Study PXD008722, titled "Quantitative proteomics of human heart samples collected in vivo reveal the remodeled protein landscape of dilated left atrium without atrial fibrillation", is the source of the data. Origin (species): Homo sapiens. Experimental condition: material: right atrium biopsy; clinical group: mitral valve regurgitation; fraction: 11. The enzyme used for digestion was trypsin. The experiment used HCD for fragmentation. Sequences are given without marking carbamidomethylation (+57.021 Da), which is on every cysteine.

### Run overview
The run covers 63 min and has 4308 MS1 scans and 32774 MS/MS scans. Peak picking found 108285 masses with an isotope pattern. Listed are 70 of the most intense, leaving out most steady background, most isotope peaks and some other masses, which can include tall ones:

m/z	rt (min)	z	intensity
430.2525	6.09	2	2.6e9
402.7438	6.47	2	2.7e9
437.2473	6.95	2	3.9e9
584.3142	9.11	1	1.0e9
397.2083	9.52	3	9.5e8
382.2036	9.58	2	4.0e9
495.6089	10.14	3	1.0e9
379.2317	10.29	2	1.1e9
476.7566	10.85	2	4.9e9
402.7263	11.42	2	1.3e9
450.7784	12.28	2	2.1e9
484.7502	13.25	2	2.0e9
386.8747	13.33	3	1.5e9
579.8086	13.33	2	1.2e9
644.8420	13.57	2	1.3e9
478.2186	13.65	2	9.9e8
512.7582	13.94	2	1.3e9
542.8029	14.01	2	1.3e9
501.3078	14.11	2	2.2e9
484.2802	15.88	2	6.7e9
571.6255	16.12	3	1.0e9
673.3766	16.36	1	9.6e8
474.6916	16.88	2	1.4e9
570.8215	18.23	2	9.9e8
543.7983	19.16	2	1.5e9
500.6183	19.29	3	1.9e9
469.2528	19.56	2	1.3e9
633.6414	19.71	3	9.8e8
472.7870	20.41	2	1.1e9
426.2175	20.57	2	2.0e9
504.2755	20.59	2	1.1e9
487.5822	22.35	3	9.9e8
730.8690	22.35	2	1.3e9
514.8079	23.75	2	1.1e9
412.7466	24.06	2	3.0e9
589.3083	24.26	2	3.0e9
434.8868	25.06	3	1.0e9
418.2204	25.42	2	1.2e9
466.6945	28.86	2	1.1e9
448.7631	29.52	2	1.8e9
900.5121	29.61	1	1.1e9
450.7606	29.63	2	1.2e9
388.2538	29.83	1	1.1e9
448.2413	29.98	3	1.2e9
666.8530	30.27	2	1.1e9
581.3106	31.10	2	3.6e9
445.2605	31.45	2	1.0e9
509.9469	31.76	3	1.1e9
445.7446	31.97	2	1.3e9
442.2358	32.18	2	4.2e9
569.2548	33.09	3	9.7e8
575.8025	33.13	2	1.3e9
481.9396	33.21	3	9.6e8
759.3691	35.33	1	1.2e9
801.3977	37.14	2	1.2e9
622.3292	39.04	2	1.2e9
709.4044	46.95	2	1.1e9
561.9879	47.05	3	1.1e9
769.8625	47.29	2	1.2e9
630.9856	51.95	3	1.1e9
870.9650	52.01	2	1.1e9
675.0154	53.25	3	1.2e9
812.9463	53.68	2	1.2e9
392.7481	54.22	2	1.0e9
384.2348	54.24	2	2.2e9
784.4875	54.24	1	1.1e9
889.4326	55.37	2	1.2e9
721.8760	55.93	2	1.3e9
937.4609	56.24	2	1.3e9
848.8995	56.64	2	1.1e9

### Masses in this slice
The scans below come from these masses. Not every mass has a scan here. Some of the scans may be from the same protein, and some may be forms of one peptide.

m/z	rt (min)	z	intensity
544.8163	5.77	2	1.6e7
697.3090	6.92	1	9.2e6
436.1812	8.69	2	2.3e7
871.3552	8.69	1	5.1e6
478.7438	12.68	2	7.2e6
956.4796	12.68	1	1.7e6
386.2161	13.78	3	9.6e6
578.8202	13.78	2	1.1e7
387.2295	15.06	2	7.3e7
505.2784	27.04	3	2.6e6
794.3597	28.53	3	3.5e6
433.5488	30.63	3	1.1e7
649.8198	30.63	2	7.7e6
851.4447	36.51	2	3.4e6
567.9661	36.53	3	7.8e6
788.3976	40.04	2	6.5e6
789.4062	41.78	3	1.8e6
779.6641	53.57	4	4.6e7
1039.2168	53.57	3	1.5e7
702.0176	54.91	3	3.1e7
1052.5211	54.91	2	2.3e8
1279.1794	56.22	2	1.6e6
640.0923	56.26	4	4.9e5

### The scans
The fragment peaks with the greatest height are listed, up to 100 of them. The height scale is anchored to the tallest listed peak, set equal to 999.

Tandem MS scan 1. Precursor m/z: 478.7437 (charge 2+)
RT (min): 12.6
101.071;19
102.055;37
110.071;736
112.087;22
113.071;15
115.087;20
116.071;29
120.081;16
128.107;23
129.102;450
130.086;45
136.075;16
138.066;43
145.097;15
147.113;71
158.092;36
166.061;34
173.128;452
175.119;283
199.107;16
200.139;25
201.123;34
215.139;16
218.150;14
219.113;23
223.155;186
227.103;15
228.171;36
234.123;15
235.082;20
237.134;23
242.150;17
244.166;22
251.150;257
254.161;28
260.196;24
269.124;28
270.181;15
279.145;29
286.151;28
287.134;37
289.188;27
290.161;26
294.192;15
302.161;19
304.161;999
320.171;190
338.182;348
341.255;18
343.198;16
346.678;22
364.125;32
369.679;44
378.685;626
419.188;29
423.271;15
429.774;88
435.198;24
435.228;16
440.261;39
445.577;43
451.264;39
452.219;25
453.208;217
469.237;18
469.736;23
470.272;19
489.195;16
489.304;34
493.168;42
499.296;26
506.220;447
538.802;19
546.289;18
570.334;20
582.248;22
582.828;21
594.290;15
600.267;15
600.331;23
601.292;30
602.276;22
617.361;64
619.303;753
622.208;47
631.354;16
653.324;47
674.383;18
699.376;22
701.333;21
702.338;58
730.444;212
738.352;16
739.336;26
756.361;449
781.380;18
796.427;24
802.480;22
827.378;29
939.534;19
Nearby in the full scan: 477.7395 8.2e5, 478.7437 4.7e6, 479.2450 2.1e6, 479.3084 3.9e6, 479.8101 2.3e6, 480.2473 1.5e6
Leading candidate: SIHLSDER - almost certain
Peak assignments:
102.055 → imm. E
110.071 → imm. H
112.087 → imm. R-NH3
158.092 → y1-NH3
173.128 → a2
175.119 → y1
201.123 → b2
223.155 → IH-CO internal
251.150 → IH internal
286.151 → y2-H2O
287.134 → y2-NH3
304.161 → y2
320.171 → b3-H2O
338.182 → b3
369.679 → y6-H2O++
378.685 → y6++
419.188 → y3
423.271 → a4
435.228 → y7++
451.264 → b4
453.208 → HLSD internal
469.736 → precursor-H2O++
489.195 → y4-NH3
506.220 → y4
601.292 → y5-H2O
602.276 → y5-NH3
619.303 → y5
653.324 → b6
738.352 → y6-H2O
739.336 → y6-NH3
756.361 → y6
Another precursor seems to contribute: VKIQTVAAK, 2+, precursor 479.31. Ions: y1 147.113, y2 218.150, b2 228.171, y3 289.188, b3 341.255, y5 489.304, y6 617.361, y7 730.444

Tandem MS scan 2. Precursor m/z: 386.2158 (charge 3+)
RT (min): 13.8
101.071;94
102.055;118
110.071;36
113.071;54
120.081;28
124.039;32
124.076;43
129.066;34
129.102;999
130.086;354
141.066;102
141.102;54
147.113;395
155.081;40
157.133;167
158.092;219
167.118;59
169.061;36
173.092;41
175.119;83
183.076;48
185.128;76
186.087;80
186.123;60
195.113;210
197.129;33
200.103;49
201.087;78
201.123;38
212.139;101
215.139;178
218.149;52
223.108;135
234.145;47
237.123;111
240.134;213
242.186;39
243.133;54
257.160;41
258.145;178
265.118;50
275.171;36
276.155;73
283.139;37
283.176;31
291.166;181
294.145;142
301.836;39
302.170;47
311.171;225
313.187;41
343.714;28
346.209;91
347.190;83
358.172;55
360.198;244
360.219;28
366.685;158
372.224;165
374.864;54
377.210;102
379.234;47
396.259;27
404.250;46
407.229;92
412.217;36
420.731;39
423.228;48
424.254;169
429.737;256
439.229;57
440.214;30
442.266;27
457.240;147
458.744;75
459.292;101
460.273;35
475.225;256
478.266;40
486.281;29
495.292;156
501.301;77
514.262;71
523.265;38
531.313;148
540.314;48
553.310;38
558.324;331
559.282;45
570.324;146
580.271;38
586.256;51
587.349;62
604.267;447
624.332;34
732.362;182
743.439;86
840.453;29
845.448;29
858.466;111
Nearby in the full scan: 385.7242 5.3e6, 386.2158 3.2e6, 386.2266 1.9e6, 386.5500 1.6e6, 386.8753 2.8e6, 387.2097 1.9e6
Leading candidate: NAIDGKGPIGSK - almost certain
Peak assignments:
129.102 → y1-H2O
130.086 → y1-NH3
147.113 → y1
158.092 → a2
169.061 → b2-NH3
186.087 → b2
234.145 → y2
240.134 → IGS-H2O internal
258.145 → IGS internal
283.176 → KGP internal
291.166 → y3
343.714 → y7++
358.172 → DGKG internal
372.224 → y8++
396.259 → KGPI internal
404.250 → y4
420.731 → y9-H2O++
429.737 → y9++
486.281 → y10++
501.301 → y5
540.314 → y6-H2O
558.324 → y6
743.439 → y8
840.453 → y9-H2O
858.466 → y9

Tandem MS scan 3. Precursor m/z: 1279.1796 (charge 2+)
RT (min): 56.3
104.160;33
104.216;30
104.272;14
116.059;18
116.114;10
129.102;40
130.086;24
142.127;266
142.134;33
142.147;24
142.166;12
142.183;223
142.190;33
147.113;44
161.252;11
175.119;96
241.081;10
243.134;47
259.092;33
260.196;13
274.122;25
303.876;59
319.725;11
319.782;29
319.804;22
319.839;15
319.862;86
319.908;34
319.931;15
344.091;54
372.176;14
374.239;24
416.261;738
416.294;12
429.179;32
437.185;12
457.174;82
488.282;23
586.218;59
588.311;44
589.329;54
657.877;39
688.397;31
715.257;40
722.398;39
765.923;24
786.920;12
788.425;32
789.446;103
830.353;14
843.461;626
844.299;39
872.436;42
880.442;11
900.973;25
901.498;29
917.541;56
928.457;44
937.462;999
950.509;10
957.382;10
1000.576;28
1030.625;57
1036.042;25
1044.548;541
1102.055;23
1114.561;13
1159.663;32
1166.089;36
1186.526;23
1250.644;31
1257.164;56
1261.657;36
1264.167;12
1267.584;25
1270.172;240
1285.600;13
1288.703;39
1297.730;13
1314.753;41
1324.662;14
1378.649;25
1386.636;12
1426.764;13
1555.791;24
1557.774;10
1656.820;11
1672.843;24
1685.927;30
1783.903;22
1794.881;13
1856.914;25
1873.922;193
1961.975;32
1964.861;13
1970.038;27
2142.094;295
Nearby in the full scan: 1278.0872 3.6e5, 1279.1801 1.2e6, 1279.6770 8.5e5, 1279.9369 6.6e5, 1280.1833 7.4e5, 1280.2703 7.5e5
Leading candidate: ILGADTSVDLEETGRVLSIGDGIAR - almost certain
Peak assignments:
175.119 → y1
241.081 → EE-H2O internal
243.134 → LE internal
259.092 → EE internal
372.176 → LEE internal
416.261 → y4
588.311 → y6
657.877 → y13++
722.398 → y14++
786.920 → y15++
788.425 → y8
843.461 → y16++
872.436 → b9
900.973 → y17++
950.509 → y18++
1000.576 → y10
1036.042 → y20-NH3++
1044.548 → y20++
1102.055 → y21++
1114.561 → b11
1166.089 → y23++
1270.172 → precursor-H2O++
1297.730 → y13-NH3
1314.753 → y13
1426.764 → y14-NH3
1555.791 → y15-NH3
1557.774 → b15
1685.927 → y16
1783.903 → y17-NH3
1970.038 → b19
2142.094 → b21

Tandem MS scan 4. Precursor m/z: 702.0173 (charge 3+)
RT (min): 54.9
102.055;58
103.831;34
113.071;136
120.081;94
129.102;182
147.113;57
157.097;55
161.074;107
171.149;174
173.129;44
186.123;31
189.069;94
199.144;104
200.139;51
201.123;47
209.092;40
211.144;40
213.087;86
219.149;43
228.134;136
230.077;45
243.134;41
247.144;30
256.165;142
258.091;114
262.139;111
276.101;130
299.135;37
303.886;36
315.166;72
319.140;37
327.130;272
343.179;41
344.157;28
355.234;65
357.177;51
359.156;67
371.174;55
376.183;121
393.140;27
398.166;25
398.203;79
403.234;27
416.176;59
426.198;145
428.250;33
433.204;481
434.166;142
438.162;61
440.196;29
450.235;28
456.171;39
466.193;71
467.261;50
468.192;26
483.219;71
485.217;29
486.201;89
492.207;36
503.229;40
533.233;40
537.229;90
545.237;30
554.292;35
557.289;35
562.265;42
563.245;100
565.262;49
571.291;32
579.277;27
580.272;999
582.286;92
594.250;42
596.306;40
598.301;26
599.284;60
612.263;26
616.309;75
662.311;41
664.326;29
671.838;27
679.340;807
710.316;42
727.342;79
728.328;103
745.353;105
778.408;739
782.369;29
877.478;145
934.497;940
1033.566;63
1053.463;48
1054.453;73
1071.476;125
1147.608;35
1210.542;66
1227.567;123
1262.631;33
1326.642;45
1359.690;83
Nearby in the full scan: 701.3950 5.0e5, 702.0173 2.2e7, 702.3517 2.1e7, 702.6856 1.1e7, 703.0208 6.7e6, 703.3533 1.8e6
Leading candidate: GMSLNLEPDNVGVVVFGNDK - almost certain
Peak assignments:
102.055 → imm. E
120.081 → imm. F
129.102 → y1-H2O
147.113 → y1
157.097 → VG internal
161.074 → a2
171.149 → VV-CO internal
173.129 → SL-CO internal
189.069 → b2
199.144 → VV internal
200.139 → LN-CO internal
201.123 → SL internal
213.087 → PD internal
219.149 → VF-CO internal
228.134 → LN internal
230.077 → DN internal
243.134 → LE internal
247.144 → VF internal
256.165 → VGV internal
258.091 → b3-H2O
262.139 → y2
276.101 → b3
315.166 → SLN internal
319.140 → FGN internal
327.130 → PDN internal
355.234 → VGVV internal
357.177 → NLE internal
359.156 → y3-NH3
371.174 → b4-H2O
376.183 → y3
403.234 → VVFG internal
416.176 → y4-NH3
426.198 → PDNV internal
428.250 → SLNL internal
433.204 → y4
434.166 → FGND internal
456.171 → EPDN internal
483.219 → PDNVG internal
485.217 → b5-H2O
486.201 → b5-NH3
503.229 → b5
562.265 → y5-H2O
563.245 → y5-NH3
580.272 → y5
582.286 → PDNVGV internal
598.301 → b6-H2O
599.284 → b6-NH3
616.309 → b6
662.311 → y6-NH3
671.838 → y13-NH3++
679.340 → y6
727.342 → b7-H2O
728.328 → b7-NH3
745.353 → b7
778.408 → y7
877.478 → y8
934.497 → y9
1033.566 → y10
1053.463 → b10-H2O
1054.453 → b10-NH3
1071.476 → b10
1147.608 → y11
1210.542 → b12-NH3
1227.567 → b12
1262.631 → y12
1326.642 → b13
1359.690 → y13

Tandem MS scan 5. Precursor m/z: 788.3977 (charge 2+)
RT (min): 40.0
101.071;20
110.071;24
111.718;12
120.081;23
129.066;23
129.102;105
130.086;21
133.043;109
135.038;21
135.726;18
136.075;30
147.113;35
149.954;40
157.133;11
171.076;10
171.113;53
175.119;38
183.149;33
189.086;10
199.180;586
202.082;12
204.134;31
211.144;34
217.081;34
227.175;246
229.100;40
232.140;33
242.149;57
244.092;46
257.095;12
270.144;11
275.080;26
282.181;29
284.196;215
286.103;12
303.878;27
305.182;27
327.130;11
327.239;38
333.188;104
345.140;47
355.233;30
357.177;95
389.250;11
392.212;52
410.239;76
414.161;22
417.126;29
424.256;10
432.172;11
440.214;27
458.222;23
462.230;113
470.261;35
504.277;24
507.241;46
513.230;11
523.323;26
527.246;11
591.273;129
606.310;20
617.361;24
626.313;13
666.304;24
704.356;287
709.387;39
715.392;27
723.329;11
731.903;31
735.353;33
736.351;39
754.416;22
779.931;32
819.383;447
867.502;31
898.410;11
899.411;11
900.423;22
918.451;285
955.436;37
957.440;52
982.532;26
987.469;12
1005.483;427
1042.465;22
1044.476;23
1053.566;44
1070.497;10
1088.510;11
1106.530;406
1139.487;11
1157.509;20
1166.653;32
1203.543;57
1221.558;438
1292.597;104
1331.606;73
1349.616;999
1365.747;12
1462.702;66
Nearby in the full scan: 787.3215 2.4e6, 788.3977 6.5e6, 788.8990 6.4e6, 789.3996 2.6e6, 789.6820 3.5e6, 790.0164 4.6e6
Relative to scan 3, the neutral mass is about 981.56 Da lighter. The peaks in common include that scan's y1. Moved by the same mass: that scan's y13 to 333.188 (y3 here), y16 to 704.356 (y6 here).
Leading candidate: ILGADTSVDLEETGR - almost certain
Peak assignments:
101.071 → GA-CO internal
129.066 → GA internal
171.076 → TS-H2O internal
171.113 → LG internal
175.119 → y1
189.086 → TS internal
199.180 → a2
217.081 → DT internal
227.175 → b2
232.140 → y2
242.149 → LGA internal
244.092 → GAD internal
284.196 → b3
327.239 → a4
333.188 → y3
345.140 → GADT internal
355.233 → b4
357.177 → LGAD internal
462.230 → y4
470.261 → b5
591.273 → y5
666.304 → y13-H2O++
704.356 → y6
819.383 → y7
918.451 → y8
987.469 → y9-H2O
1005.483 → y9
1088.510 → y10-H2O
1106.530 → y10
1203.543 → y11-H2O
1221.558 → y11
1292.597 → y12
1331.606 → y13-H2O
1349.616 → y13
1462.702 → y14

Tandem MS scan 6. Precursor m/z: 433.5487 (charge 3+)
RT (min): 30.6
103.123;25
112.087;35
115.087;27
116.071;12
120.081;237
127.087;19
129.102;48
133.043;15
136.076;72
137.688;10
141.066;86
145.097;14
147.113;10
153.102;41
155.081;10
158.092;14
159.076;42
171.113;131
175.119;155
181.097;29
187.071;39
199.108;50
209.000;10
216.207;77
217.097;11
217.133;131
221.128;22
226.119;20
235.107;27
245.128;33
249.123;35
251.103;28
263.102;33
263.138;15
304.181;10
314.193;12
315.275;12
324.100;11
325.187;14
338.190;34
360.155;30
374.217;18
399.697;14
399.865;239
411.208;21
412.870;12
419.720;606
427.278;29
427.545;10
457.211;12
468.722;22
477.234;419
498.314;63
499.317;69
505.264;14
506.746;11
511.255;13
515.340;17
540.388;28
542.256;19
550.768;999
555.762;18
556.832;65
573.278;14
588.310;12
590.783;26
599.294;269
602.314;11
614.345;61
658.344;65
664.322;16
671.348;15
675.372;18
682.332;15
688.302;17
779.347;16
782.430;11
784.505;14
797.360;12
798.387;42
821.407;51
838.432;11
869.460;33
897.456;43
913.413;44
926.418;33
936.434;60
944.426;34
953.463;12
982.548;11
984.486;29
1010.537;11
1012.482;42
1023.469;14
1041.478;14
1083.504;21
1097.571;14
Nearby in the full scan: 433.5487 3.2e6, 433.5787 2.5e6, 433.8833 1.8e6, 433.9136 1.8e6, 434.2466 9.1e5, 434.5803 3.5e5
Leading candidate: TPFDYCALRR - almost certain
Peak assignments:
112.087 → imm. R-NH3
120.081 → imm. F
133.043 → imm. C(cam)
136.076 → imm. Y
158.092 → y1-NH3
171.113 → a2
175.119 → y1
181.097 → b2-H2O
199.108 → b2
217.133 → PF-CO internal
235.107 → FD-CO internal
245.128 → PF internal
263.102 → FD internal
314.193 → y2-NH3
324.100 → YC internal
338.190 → y5++
360.155 → PFD internal
399.865 → y9+++
411.208 → y6-NH3++
419.720 → y6++
427.278 → y3-NH3
427.545 → precursor-H2O+++
468.722 → y7-NH3++
477.234 → y7++
498.314 → y4-NH3
515.340 → y4
542.256 → y8-NH3++
550.768 → y8++
590.783 → y9-NH3++
599.294 → y9++
658.344 → y5-NH3
675.372 → y5
821.407 → y6-NH3
838.432 → y6
936.434 → y7-NH3
953.463 → y7
1083.504 → y8-NH3

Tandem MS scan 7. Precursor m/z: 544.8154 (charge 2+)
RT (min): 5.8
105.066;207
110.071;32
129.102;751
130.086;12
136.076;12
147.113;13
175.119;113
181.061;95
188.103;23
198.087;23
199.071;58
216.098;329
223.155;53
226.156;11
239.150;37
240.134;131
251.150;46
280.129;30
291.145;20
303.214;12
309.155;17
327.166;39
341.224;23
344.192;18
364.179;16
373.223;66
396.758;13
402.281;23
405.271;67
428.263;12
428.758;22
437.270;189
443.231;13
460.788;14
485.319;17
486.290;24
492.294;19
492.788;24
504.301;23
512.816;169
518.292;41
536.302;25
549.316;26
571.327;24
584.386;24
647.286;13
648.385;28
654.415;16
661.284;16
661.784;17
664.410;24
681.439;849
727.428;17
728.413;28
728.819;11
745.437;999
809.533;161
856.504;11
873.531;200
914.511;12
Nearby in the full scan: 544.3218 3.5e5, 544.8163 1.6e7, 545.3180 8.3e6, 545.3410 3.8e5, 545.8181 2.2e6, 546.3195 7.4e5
Leading candidate: SQKPVM(ox)VKR - almost certain
Peak assignments:
175.119 → y1
188.103 → a2
198.087 → b2-H2O
199.071 → b2-NH3
216.098 → b2
226.156 → KP internal
303.214 → y2
327.166 → b3-NH3
341.224 → y6-CH4SO++
344.192 → b3
373.223 → y6++
402.281 → y3
405.271 → y7-CH4SO++
428.758 → y7-NH3++
437.270 → y7++
443.231 → PVM(ox)V internal
485.319 → y4-CH4SO
492.788 → y8-NH3++
512.816 → precursor-CH4SO++
536.302 → precursor-NH3++
549.316 → y4
571.327 → PVM(ox)VK internal
584.386 → y5-CH4SO
648.385 → y5
681.439 → y6-CH4SO
728.413 → y6-NH3
745.437 → y6
809.533 → y7-CH4SO
856.504 → y7-NH3
873.531 → y7
914.511 → b8

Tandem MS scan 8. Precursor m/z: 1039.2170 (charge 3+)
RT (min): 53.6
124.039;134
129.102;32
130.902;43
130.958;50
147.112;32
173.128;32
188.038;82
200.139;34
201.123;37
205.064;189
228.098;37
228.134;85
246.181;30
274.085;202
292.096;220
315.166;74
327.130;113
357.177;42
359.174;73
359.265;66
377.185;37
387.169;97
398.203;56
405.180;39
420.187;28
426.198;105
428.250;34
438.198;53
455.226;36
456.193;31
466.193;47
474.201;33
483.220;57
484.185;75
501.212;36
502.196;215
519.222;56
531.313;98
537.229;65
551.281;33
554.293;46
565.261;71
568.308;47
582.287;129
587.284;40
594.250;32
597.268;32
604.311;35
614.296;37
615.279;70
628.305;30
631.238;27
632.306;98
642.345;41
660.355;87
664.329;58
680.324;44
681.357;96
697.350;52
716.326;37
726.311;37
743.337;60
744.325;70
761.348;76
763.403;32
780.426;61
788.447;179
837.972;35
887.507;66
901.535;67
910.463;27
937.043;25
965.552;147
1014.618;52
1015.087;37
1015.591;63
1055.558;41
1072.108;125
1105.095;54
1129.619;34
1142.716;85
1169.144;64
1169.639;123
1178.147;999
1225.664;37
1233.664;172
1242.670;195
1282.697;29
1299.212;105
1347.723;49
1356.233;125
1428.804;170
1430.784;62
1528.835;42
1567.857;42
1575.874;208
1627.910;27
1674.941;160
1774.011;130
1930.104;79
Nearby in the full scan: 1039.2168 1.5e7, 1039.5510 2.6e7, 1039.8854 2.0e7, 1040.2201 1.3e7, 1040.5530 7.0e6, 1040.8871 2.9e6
Leading candidate: GM(ox)SLNLEPDNVGVVVFGNDKLIKEGDIVK - almost certain
Peak assignments:
129.102 → y1-H2O
147.112 → y1
173.128 → SL-CO internal
200.139 → LN-CO internal
201.123 → SL internal
205.064 → b2
228.098 → b3-CH4SO
228.134 → LN internal
246.181 → y2
274.085 → b3-H2O
292.096 → b3
315.166 → SLN internal
327.130 → PDN internal
357.177 → NLE internal
359.265 → y3
377.185 → a4
387.169 → b4-H2O
405.180 → b4
426.198 → PDNV internal
428.250 → SLNL internal
455.226 → b5-CH4SO
483.220 → PDNVG internal
501.212 → b5-H2O
502.196 → b5-NH3
519.222 → b5
531.313 → y5
568.308 → b6-CH4SO
582.287 → PDNVGV internal
604.311 → a6
614.296 → b6-H2O
615.279 → b6-NH3
632.306 → b6
642.345 → y6-H2O
660.355 → y6
697.350 → b7-CH4SO
743.337 → b7-H2O
744.325 → b7-NH3
761.348 → b7
788.447 → y7
837.972 → y15++
887.507 → y16++
901.535 → y8
937.043 → y17++
965.552 → y18++
1014.618 → y9
1015.087 → y19++
1015.591 → y19++ isotope
1072.108 → y20++
1129.619 → y21++
1142.716 → y10
1169.144 → y22-H2O++
1169.639 → y22-NH3++
1178.147 → y22++
1233.664 → y23-H2O++
1242.670 → y23++
1299.212 → y24++
1347.723 → y25-NH3++
1356.233 → y25++
1428.804 → y13
1575.874 → y14
1674.941 → y15
1774.011 → y16
1930.104 → y18

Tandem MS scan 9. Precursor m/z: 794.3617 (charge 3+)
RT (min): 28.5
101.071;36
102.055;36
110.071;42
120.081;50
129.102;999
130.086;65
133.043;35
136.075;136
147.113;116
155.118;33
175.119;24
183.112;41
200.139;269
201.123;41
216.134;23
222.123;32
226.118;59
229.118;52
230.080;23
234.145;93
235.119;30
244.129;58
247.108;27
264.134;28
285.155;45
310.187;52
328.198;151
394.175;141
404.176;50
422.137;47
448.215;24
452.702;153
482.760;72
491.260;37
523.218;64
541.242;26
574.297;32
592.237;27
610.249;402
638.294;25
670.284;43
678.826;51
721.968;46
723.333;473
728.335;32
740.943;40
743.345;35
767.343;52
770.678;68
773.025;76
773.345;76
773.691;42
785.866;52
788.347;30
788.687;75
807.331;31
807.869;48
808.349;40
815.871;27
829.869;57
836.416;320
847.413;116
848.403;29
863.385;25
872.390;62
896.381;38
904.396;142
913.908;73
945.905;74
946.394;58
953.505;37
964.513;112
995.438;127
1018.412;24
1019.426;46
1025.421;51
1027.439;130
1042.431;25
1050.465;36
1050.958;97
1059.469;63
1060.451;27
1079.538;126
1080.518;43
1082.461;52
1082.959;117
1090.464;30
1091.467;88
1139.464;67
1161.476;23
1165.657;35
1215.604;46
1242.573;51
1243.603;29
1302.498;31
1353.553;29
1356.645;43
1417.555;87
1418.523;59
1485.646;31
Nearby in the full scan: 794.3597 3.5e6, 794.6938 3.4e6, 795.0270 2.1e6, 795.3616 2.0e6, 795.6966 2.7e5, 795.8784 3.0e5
Leading candidate: AKQYM(ox)EEENYDKIISECSK - almost certain
Peak assignments:
101.071 → imm. Q
102.055 → imm. E
129.102 → y1-H2O
130.086 → y1-NH3
133.043 → imm. C(cam)
136.075 → imm. Y
147.113 → y1
183.112 → b2-NH3
200.139 → b2
201.123 → IS internal
216.134 → y2-H2O
234.145 → y2
244.129 → DK internal
310.187 → b3-H2O
328.198 → b3
394.175 → y3
482.760 → y8++
491.260 → b4
523.218 → y4
574.297 → b5-CH4SO
592.237 → y5-H2O
610.249 → y5
638.294 → b5
678.826 → y11++
723.333 → y6
743.345 → y12++
767.343 → b6
770.678 → y18+++
773.025 → precursor-CH4SO+++
788.687 → precursor-NH3+++
807.869 → y13++
829.869 → b13++
836.416 → y7
863.385 → y14-H2O++
872.390 → y14++
896.381 → b7
913.908 → y15-CH4SO++
945.905 → y15++
964.513 → y8
995.438 → y16-CH4SO++
1025.421 → b8
1027.439 → y16++
1059.469 → y17-CH4SO++
1079.538 → y9
1082.461 → y17-H2O++
1082.959 → y17-NH3++
1091.467 → y17++
1139.464 → b9
1353.553 → b11-CH4SO
1356.645 → y11
1417.555 → b11

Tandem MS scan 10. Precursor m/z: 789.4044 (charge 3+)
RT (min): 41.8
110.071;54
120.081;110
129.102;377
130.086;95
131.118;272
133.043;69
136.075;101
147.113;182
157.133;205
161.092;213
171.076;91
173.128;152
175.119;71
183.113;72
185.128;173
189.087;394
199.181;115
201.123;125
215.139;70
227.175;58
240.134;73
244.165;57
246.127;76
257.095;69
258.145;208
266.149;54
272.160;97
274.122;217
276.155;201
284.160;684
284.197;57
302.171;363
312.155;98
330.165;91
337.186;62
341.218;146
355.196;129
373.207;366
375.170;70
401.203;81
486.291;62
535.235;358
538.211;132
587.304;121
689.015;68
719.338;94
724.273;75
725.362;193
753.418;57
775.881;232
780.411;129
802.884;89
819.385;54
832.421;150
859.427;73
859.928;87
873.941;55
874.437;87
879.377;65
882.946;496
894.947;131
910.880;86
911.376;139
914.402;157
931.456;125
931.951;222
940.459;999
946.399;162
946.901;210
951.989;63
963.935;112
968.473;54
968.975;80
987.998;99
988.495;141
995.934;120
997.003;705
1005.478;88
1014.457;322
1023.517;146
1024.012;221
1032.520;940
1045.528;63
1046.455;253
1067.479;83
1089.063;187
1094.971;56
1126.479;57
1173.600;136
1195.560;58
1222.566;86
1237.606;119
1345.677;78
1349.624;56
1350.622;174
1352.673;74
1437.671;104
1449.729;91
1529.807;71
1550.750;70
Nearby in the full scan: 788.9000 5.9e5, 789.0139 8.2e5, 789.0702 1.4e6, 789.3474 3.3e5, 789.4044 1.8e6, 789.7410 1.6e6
Leading candidate: TSIAIDTIINQKRFNDGSDEK with an M+1 precursor - almost certain
Peak assignments:
120.081 → imm. F
129.102 → y1-H2O
130.086 → y1-NH3
147.113 → y1
157.133 → IA-CO internal
161.092 → a2
171.076 → b2-H2O
173.128 → SI-CO internal
183.113 → SI-H2O internal
185.128 → IA internal
189.087 → b2
199.181 → II-CO internal
201.123 → SI internal
215.139 → TI internal
227.175 → II internal
258.145 → y2-H2O
272.160 → SIA internal
276.155 → y2
284.160 → b3-H2O
302.171 → b3
312.155 → IDT-H2O internal
330.165 → IDT internal
341.218 → IIN internal
355.196 → b4-H2O
373.207 → b4
401.203 → AIDT internal
486.291 → b5
535.235 → y5
719.338 → y12++
775.881 → y13++
832.421 → y14++
873.941 → y15-H2O++
874.437 → y15-NH3++
882.946 → y15++
911.376 → y8
931.456 → y16-H2O++
931.951 → y16-NH3++
940.459 → y16++
988.495 → y17-NH3++
997.003 → y17++
1023.517 → y18-H2O++
1024.012 → y18-NH3++
1032.520 → y18++
1045.528 → b19++
1067.479 → y9
1089.063 → y19++
1195.560 → y10
1437.671 → y12
1550.750 → y13

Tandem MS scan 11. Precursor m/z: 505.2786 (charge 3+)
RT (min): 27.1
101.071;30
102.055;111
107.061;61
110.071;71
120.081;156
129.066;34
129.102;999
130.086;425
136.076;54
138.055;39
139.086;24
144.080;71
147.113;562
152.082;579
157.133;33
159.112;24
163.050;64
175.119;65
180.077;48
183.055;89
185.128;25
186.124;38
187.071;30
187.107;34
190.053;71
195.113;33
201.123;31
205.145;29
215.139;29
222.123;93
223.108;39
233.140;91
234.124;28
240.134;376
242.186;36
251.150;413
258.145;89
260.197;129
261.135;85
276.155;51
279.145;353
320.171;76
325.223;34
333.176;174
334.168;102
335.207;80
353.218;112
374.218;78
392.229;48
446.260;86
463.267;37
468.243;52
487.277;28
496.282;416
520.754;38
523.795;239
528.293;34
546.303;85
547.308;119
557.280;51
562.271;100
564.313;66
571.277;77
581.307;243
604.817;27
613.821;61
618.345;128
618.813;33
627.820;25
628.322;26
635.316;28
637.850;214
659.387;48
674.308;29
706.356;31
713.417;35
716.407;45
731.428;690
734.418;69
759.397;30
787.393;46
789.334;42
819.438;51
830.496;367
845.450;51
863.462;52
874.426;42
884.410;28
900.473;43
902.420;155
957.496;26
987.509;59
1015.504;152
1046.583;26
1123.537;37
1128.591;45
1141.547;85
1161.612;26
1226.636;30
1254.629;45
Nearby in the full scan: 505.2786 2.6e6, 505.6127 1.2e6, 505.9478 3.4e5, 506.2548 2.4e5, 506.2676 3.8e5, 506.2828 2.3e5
Leading candidate: (pyro)-QKIDGTERETILK - almost certain
Peak assignments:
101.071 → imm. Q
102.055 → imm. E
129.102 → y1-H2O
130.086 → y1-NH3
147.113 → y1
222.123 → b2-H2O
223.108 → b2-NH3
240.134 → b2
242.186 → y2-H2O
260.197 → y2
325.223 → a3
335.207 → b3-H2O
353.218 → b3
468.243 → b4
520.754 → b9++
523.795 → y9++
562.271 → b10-H2O++
571.277 → b10++
581.307 → y10++
618.813 → b11-H2O++
627.820 → b11++
628.322 → b11++ isotope
637.850 → y11++
1046.583 → y9
1123.537 → b10-H2O
1141.547 → b10
1161.612 → y10
1226.636 → a11
1254.629 → b11

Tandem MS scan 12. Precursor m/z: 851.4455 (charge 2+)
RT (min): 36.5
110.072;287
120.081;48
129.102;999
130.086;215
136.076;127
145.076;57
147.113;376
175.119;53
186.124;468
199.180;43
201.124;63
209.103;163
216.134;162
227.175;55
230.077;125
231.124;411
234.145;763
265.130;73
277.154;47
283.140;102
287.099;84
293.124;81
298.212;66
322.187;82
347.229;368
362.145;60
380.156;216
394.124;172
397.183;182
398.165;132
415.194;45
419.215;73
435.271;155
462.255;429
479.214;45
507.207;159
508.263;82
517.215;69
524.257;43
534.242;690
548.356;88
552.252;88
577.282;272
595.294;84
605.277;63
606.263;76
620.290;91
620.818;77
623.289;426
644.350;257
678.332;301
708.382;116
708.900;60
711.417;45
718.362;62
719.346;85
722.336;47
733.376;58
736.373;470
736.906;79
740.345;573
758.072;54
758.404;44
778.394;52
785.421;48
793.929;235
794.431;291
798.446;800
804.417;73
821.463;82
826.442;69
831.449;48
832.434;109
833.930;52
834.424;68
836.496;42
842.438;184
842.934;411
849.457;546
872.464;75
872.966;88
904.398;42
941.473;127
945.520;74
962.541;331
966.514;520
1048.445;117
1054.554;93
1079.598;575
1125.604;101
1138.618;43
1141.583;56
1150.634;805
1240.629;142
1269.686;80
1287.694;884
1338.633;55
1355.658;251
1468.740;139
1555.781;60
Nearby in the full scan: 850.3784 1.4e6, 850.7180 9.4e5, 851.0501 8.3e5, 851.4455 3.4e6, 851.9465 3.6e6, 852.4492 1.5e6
Leading candidate: DNGKHALIIYDDLSK - almost certain
Peak assignments:
110.072 → imm. H
129.102 → y1-H2O
130.086 → y1-NH3
136.076 → imm. Y
147.113 → y1
186.124 → GK internal
199.180 → LI-CO internal
201.124 → LS internal
209.103 → HA internal
216.134 → y2-H2O
227.175 → LI internal
230.077 → b2
234.145 → y2
277.154 → IY internal
287.099 → b3
298.212 → ALI internal
322.187 → HAL internal
347.229 → y3
394.124 → YDD internal
397.183 → b4-H2O
398.165 → b4-NH3
415.194 → b4
435.271 → HALI internal
462.255 → y4
507.207 → IYDD internal
524.257 → a5
534.242 → b5-H2O
552.252 → b5
577.282 → y5
595.294 → a6
605.277 → b6-H2O
606.263 → b6-NH3
620.818 → b11++
623.289 → b6
644.350 → y11++
678.332 → b12++
708.382 → a7
718.362 → b7-H2O
719.346 → b7-NH3
722.336 → y6-H2O
736.373 → b7
736.906 → y13++
740.345 → y6
778.394 → b14++
785.421 → y14-NH3++
793.929 → y14++
794.431 → y14++ isotope
821.463 → a8
831.449 → b8-H2O
832.434 → b8-NH3
842.438 → precursor-H2O++
842.934 → precursor-NH3++
849.457 → b8
945.520 → b9-NH3
962.541 → b9
966.514 → y8
1079.598 → y9
1125.604 → b10
1150.634 → y10
1240.629 → b11
1269.686 → y11-H2O
1287.694 → y11
1338.633 → b12-NH3
1355.658 → b12
1468.740 → b13
1555.781 → b14

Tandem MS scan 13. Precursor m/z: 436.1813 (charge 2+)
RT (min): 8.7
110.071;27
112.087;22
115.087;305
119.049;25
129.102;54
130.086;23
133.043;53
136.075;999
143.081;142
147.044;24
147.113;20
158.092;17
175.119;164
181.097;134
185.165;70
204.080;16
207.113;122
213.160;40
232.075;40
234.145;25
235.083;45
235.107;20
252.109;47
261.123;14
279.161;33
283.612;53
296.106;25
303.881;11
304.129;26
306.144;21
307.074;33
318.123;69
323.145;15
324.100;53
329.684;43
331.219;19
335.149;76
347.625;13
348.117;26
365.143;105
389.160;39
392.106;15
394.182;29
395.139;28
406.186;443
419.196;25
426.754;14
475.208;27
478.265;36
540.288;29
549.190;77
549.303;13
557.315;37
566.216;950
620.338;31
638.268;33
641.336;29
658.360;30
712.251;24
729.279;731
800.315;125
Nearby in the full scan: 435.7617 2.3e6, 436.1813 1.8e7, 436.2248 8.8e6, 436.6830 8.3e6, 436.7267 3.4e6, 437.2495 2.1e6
Leading candidate: AAYCACR - almost certain
Peak assignments:
112.087 → imm. R-NH3
115.087 → a2
133.043 → imm. C(cam)
136.075 → imm. Y
143.081 → b2
158.092 → y1-NH3
175.119 → y1
204.080 → CA-CO internal
207.113 → AY-CO internal
232.075 → CA internal
235.107 → AY internal
283.612 → y4++
296.106 → YC-CO internal
306.144 → b3
318.123 → y2-NH3
324.100 → YC internal
335.149 → y2
365.143 → y5++
389.160 → y3-NH3
392.106 → CAC internal
395.139 → AYC internal
406.186 → y3
549.190 → y4-NH3
566.216 → y4
712.251 → y5-NH3
729.279 → y5
800.315 → y6
Another precursor seems to contribute: NHAAPFSK, 2+, precursor 436.22. Ions: y1 147.113, y2 234.145, b2 252.109, b3 323.145, b4 394.182, y4 478.265, y5 549.303, y6 620.338

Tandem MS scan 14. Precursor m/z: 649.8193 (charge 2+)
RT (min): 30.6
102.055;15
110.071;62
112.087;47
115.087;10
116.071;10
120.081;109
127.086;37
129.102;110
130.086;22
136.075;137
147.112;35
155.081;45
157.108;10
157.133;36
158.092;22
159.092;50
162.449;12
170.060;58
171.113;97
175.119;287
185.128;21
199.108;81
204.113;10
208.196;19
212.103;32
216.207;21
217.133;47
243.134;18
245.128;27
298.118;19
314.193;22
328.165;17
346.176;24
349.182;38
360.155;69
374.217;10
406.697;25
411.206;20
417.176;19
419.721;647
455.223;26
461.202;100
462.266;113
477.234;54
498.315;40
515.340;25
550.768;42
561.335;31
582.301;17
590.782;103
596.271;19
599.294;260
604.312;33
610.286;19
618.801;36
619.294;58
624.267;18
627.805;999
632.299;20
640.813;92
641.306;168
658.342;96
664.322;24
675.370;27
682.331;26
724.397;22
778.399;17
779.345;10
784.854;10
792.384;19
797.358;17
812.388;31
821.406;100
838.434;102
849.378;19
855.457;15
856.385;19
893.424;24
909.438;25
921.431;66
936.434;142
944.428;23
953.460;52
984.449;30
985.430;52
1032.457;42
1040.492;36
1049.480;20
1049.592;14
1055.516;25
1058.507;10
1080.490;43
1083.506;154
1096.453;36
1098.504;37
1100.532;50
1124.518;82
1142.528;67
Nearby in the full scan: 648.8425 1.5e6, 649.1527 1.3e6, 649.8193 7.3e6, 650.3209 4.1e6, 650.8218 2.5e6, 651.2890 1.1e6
The same neutral mass as scan 6, in a different charge state and at about the same time. Shared peaks include scan 6's y4, y5, y6, y6++, y7, y7++, y8++ and y9++.
Leading candidate: TPFDYCALRR - almost certain
Peak assignments:
112.087 → imm. R-NH3
120.081 → imm. F
136.075 → imm. Y
157.108 → y1-H2O
157.133 → AL-CO internal
158.092 → y1-NH3
171.113 → a2
175.119 → y1
185.128 → AL internal
199.108 → b2
217.133 → PF-CO internal
245.128 → PF internal
314.193 → y2-NH3
328.165 → b3-H2O
346.176 → b3
360.155 → PFD internal
411.206 → y6-NH3++
419.721 → y6++
461.202 → b4
477.234 → y7++
498.315 → y4-NH3
515.340 → y4
550.768 → y8++
590.782 → y9-NH3++
596.271 → a5
599.294 → y9++
624.267 → b5
640.813 → precursor-H2O++
641.306 → precursor-NH3++
658.342 → y5-NH3
675.370 → y5
821.406 → y6-NH3
838.434 → y6
936.434 → y7-NH3
953.460 → y7
1083.506 → y8-NH3
1100.532 → y8
1124.518 → b9

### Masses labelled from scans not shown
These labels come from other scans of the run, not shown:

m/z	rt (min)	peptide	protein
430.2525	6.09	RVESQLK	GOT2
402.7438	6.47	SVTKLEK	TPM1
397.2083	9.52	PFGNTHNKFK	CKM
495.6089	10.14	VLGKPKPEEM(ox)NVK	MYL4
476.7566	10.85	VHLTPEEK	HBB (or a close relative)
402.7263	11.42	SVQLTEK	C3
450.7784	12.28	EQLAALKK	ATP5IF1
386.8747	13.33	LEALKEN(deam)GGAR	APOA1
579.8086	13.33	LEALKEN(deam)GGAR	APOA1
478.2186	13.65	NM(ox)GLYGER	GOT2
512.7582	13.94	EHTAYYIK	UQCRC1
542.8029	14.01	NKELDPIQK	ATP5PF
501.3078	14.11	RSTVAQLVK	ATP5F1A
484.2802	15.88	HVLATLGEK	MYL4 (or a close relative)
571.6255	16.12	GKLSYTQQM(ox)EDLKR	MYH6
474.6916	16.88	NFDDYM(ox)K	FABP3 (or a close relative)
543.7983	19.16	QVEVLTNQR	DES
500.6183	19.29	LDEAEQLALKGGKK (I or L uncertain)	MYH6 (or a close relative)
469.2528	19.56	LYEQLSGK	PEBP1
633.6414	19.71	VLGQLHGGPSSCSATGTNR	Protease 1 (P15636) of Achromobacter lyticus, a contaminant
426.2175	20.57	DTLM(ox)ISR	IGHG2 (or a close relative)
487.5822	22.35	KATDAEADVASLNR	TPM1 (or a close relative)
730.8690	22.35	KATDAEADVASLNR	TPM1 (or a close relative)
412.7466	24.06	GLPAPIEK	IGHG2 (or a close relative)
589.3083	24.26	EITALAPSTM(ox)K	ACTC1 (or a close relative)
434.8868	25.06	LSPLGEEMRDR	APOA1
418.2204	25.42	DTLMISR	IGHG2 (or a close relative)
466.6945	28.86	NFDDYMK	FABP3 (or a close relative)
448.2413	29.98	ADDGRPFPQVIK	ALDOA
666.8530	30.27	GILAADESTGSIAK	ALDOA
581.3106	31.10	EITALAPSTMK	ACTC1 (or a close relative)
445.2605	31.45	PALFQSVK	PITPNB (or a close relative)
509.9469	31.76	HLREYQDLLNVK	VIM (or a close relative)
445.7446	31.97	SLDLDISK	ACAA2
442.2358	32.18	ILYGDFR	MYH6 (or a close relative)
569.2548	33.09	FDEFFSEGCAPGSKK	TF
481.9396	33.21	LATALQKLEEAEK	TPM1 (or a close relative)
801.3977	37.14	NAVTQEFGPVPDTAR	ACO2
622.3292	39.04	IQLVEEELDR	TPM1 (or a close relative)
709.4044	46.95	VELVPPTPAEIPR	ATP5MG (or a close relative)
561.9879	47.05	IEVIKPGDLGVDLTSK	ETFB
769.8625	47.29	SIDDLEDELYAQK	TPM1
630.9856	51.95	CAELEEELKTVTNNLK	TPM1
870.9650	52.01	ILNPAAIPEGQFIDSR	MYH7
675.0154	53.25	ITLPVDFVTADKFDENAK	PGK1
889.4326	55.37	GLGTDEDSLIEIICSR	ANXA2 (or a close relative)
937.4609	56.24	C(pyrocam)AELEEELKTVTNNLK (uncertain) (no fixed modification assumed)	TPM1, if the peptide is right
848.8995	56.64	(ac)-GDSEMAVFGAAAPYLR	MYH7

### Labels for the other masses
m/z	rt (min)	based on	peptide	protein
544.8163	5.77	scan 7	SQKPVM(ox)VKR	RPL28
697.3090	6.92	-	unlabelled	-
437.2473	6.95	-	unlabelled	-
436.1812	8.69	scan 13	AAYCACR	LRP1
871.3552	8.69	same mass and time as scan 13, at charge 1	AAYCACR	LRP1
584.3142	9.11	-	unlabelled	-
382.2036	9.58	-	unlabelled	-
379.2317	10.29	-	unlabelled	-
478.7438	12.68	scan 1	SIHLSDER	LRP1
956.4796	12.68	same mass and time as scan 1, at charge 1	SIHLSDER	LRP1
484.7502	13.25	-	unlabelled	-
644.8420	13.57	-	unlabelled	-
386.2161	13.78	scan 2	NAIDGKGPIGSK	ATP5F1A
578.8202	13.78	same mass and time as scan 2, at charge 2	NAIDGKGPIGSK	ATP5F1A
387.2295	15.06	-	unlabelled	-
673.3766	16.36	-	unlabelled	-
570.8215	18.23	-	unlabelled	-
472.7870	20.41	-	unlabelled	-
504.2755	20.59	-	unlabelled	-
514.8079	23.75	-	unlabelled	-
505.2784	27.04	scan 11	(pyro)-QKIDGTERETILK	LRP1 (or a close relative)
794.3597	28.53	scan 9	AKQYM(ox)EEENYDKIISECSK	TOMM70
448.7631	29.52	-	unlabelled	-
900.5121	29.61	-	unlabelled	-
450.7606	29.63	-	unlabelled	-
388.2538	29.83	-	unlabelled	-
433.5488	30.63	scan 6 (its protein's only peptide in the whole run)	TPFDYCALRR	MST1L (or a close relative) (rests on one peptide)
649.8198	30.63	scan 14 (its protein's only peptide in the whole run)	TPFDYCALRR	MST1L (or a close relative) (rests on one peptide)
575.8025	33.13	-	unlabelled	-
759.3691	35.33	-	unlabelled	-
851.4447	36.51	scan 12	DNGKHALIIYDDLSK	ATP5F1A
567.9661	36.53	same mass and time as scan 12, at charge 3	DNGKHALIIYDDLSK	ATP5F1A
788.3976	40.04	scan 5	ILGADTSVDLEETGR	ATP5F1A
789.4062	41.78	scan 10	TSIAIDTIINQKRFNDGSDEK with an M+1 precursor	ATP5F1A
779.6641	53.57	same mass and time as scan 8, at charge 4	GM(ox)SLNLEPDNVGVVVFGNDKLIKEGDIVK	ATP5F1A
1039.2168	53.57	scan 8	GM(ox)SLNLEPDNVGVVVFGNDKLIKEGDIVK	ATP5F1A
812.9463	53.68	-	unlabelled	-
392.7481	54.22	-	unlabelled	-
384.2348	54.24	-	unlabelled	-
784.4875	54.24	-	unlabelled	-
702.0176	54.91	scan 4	GMSLNLEPDNVGVVVFGNDK	ATP5F1A
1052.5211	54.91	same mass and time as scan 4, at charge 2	GMSLNLEPDNVGVVVFGNDK	ATP5F1A
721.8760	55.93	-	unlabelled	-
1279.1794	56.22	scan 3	ILGADTSVDLEETGRVLSIGDGIAR	ATP5F1A
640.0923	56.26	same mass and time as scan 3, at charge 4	ILGADTSVDLEETGRVLSIGDGIAR	ATP5F1A

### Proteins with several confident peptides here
- Scans 1, 11 and 13: 3 peptides of Prolow-density lipoprotein receptor-related protein 1 (LRP1, Q07954). These scans cover residues 586-598, 2211-2218 and 3804-3810 of its 4544 residues. 1 of the peptides could also come from a close relative.
- Scans 2, 3, 4, 5, 8, 10 and 12: 7 peptides of ATP synthase F(1) complex subunit alpha, mitochondrial (ATP5F1A, P25705). These scans cover residues 59-83, 104-132, 156-167, 219-239 and 302-316 of its 553 residues.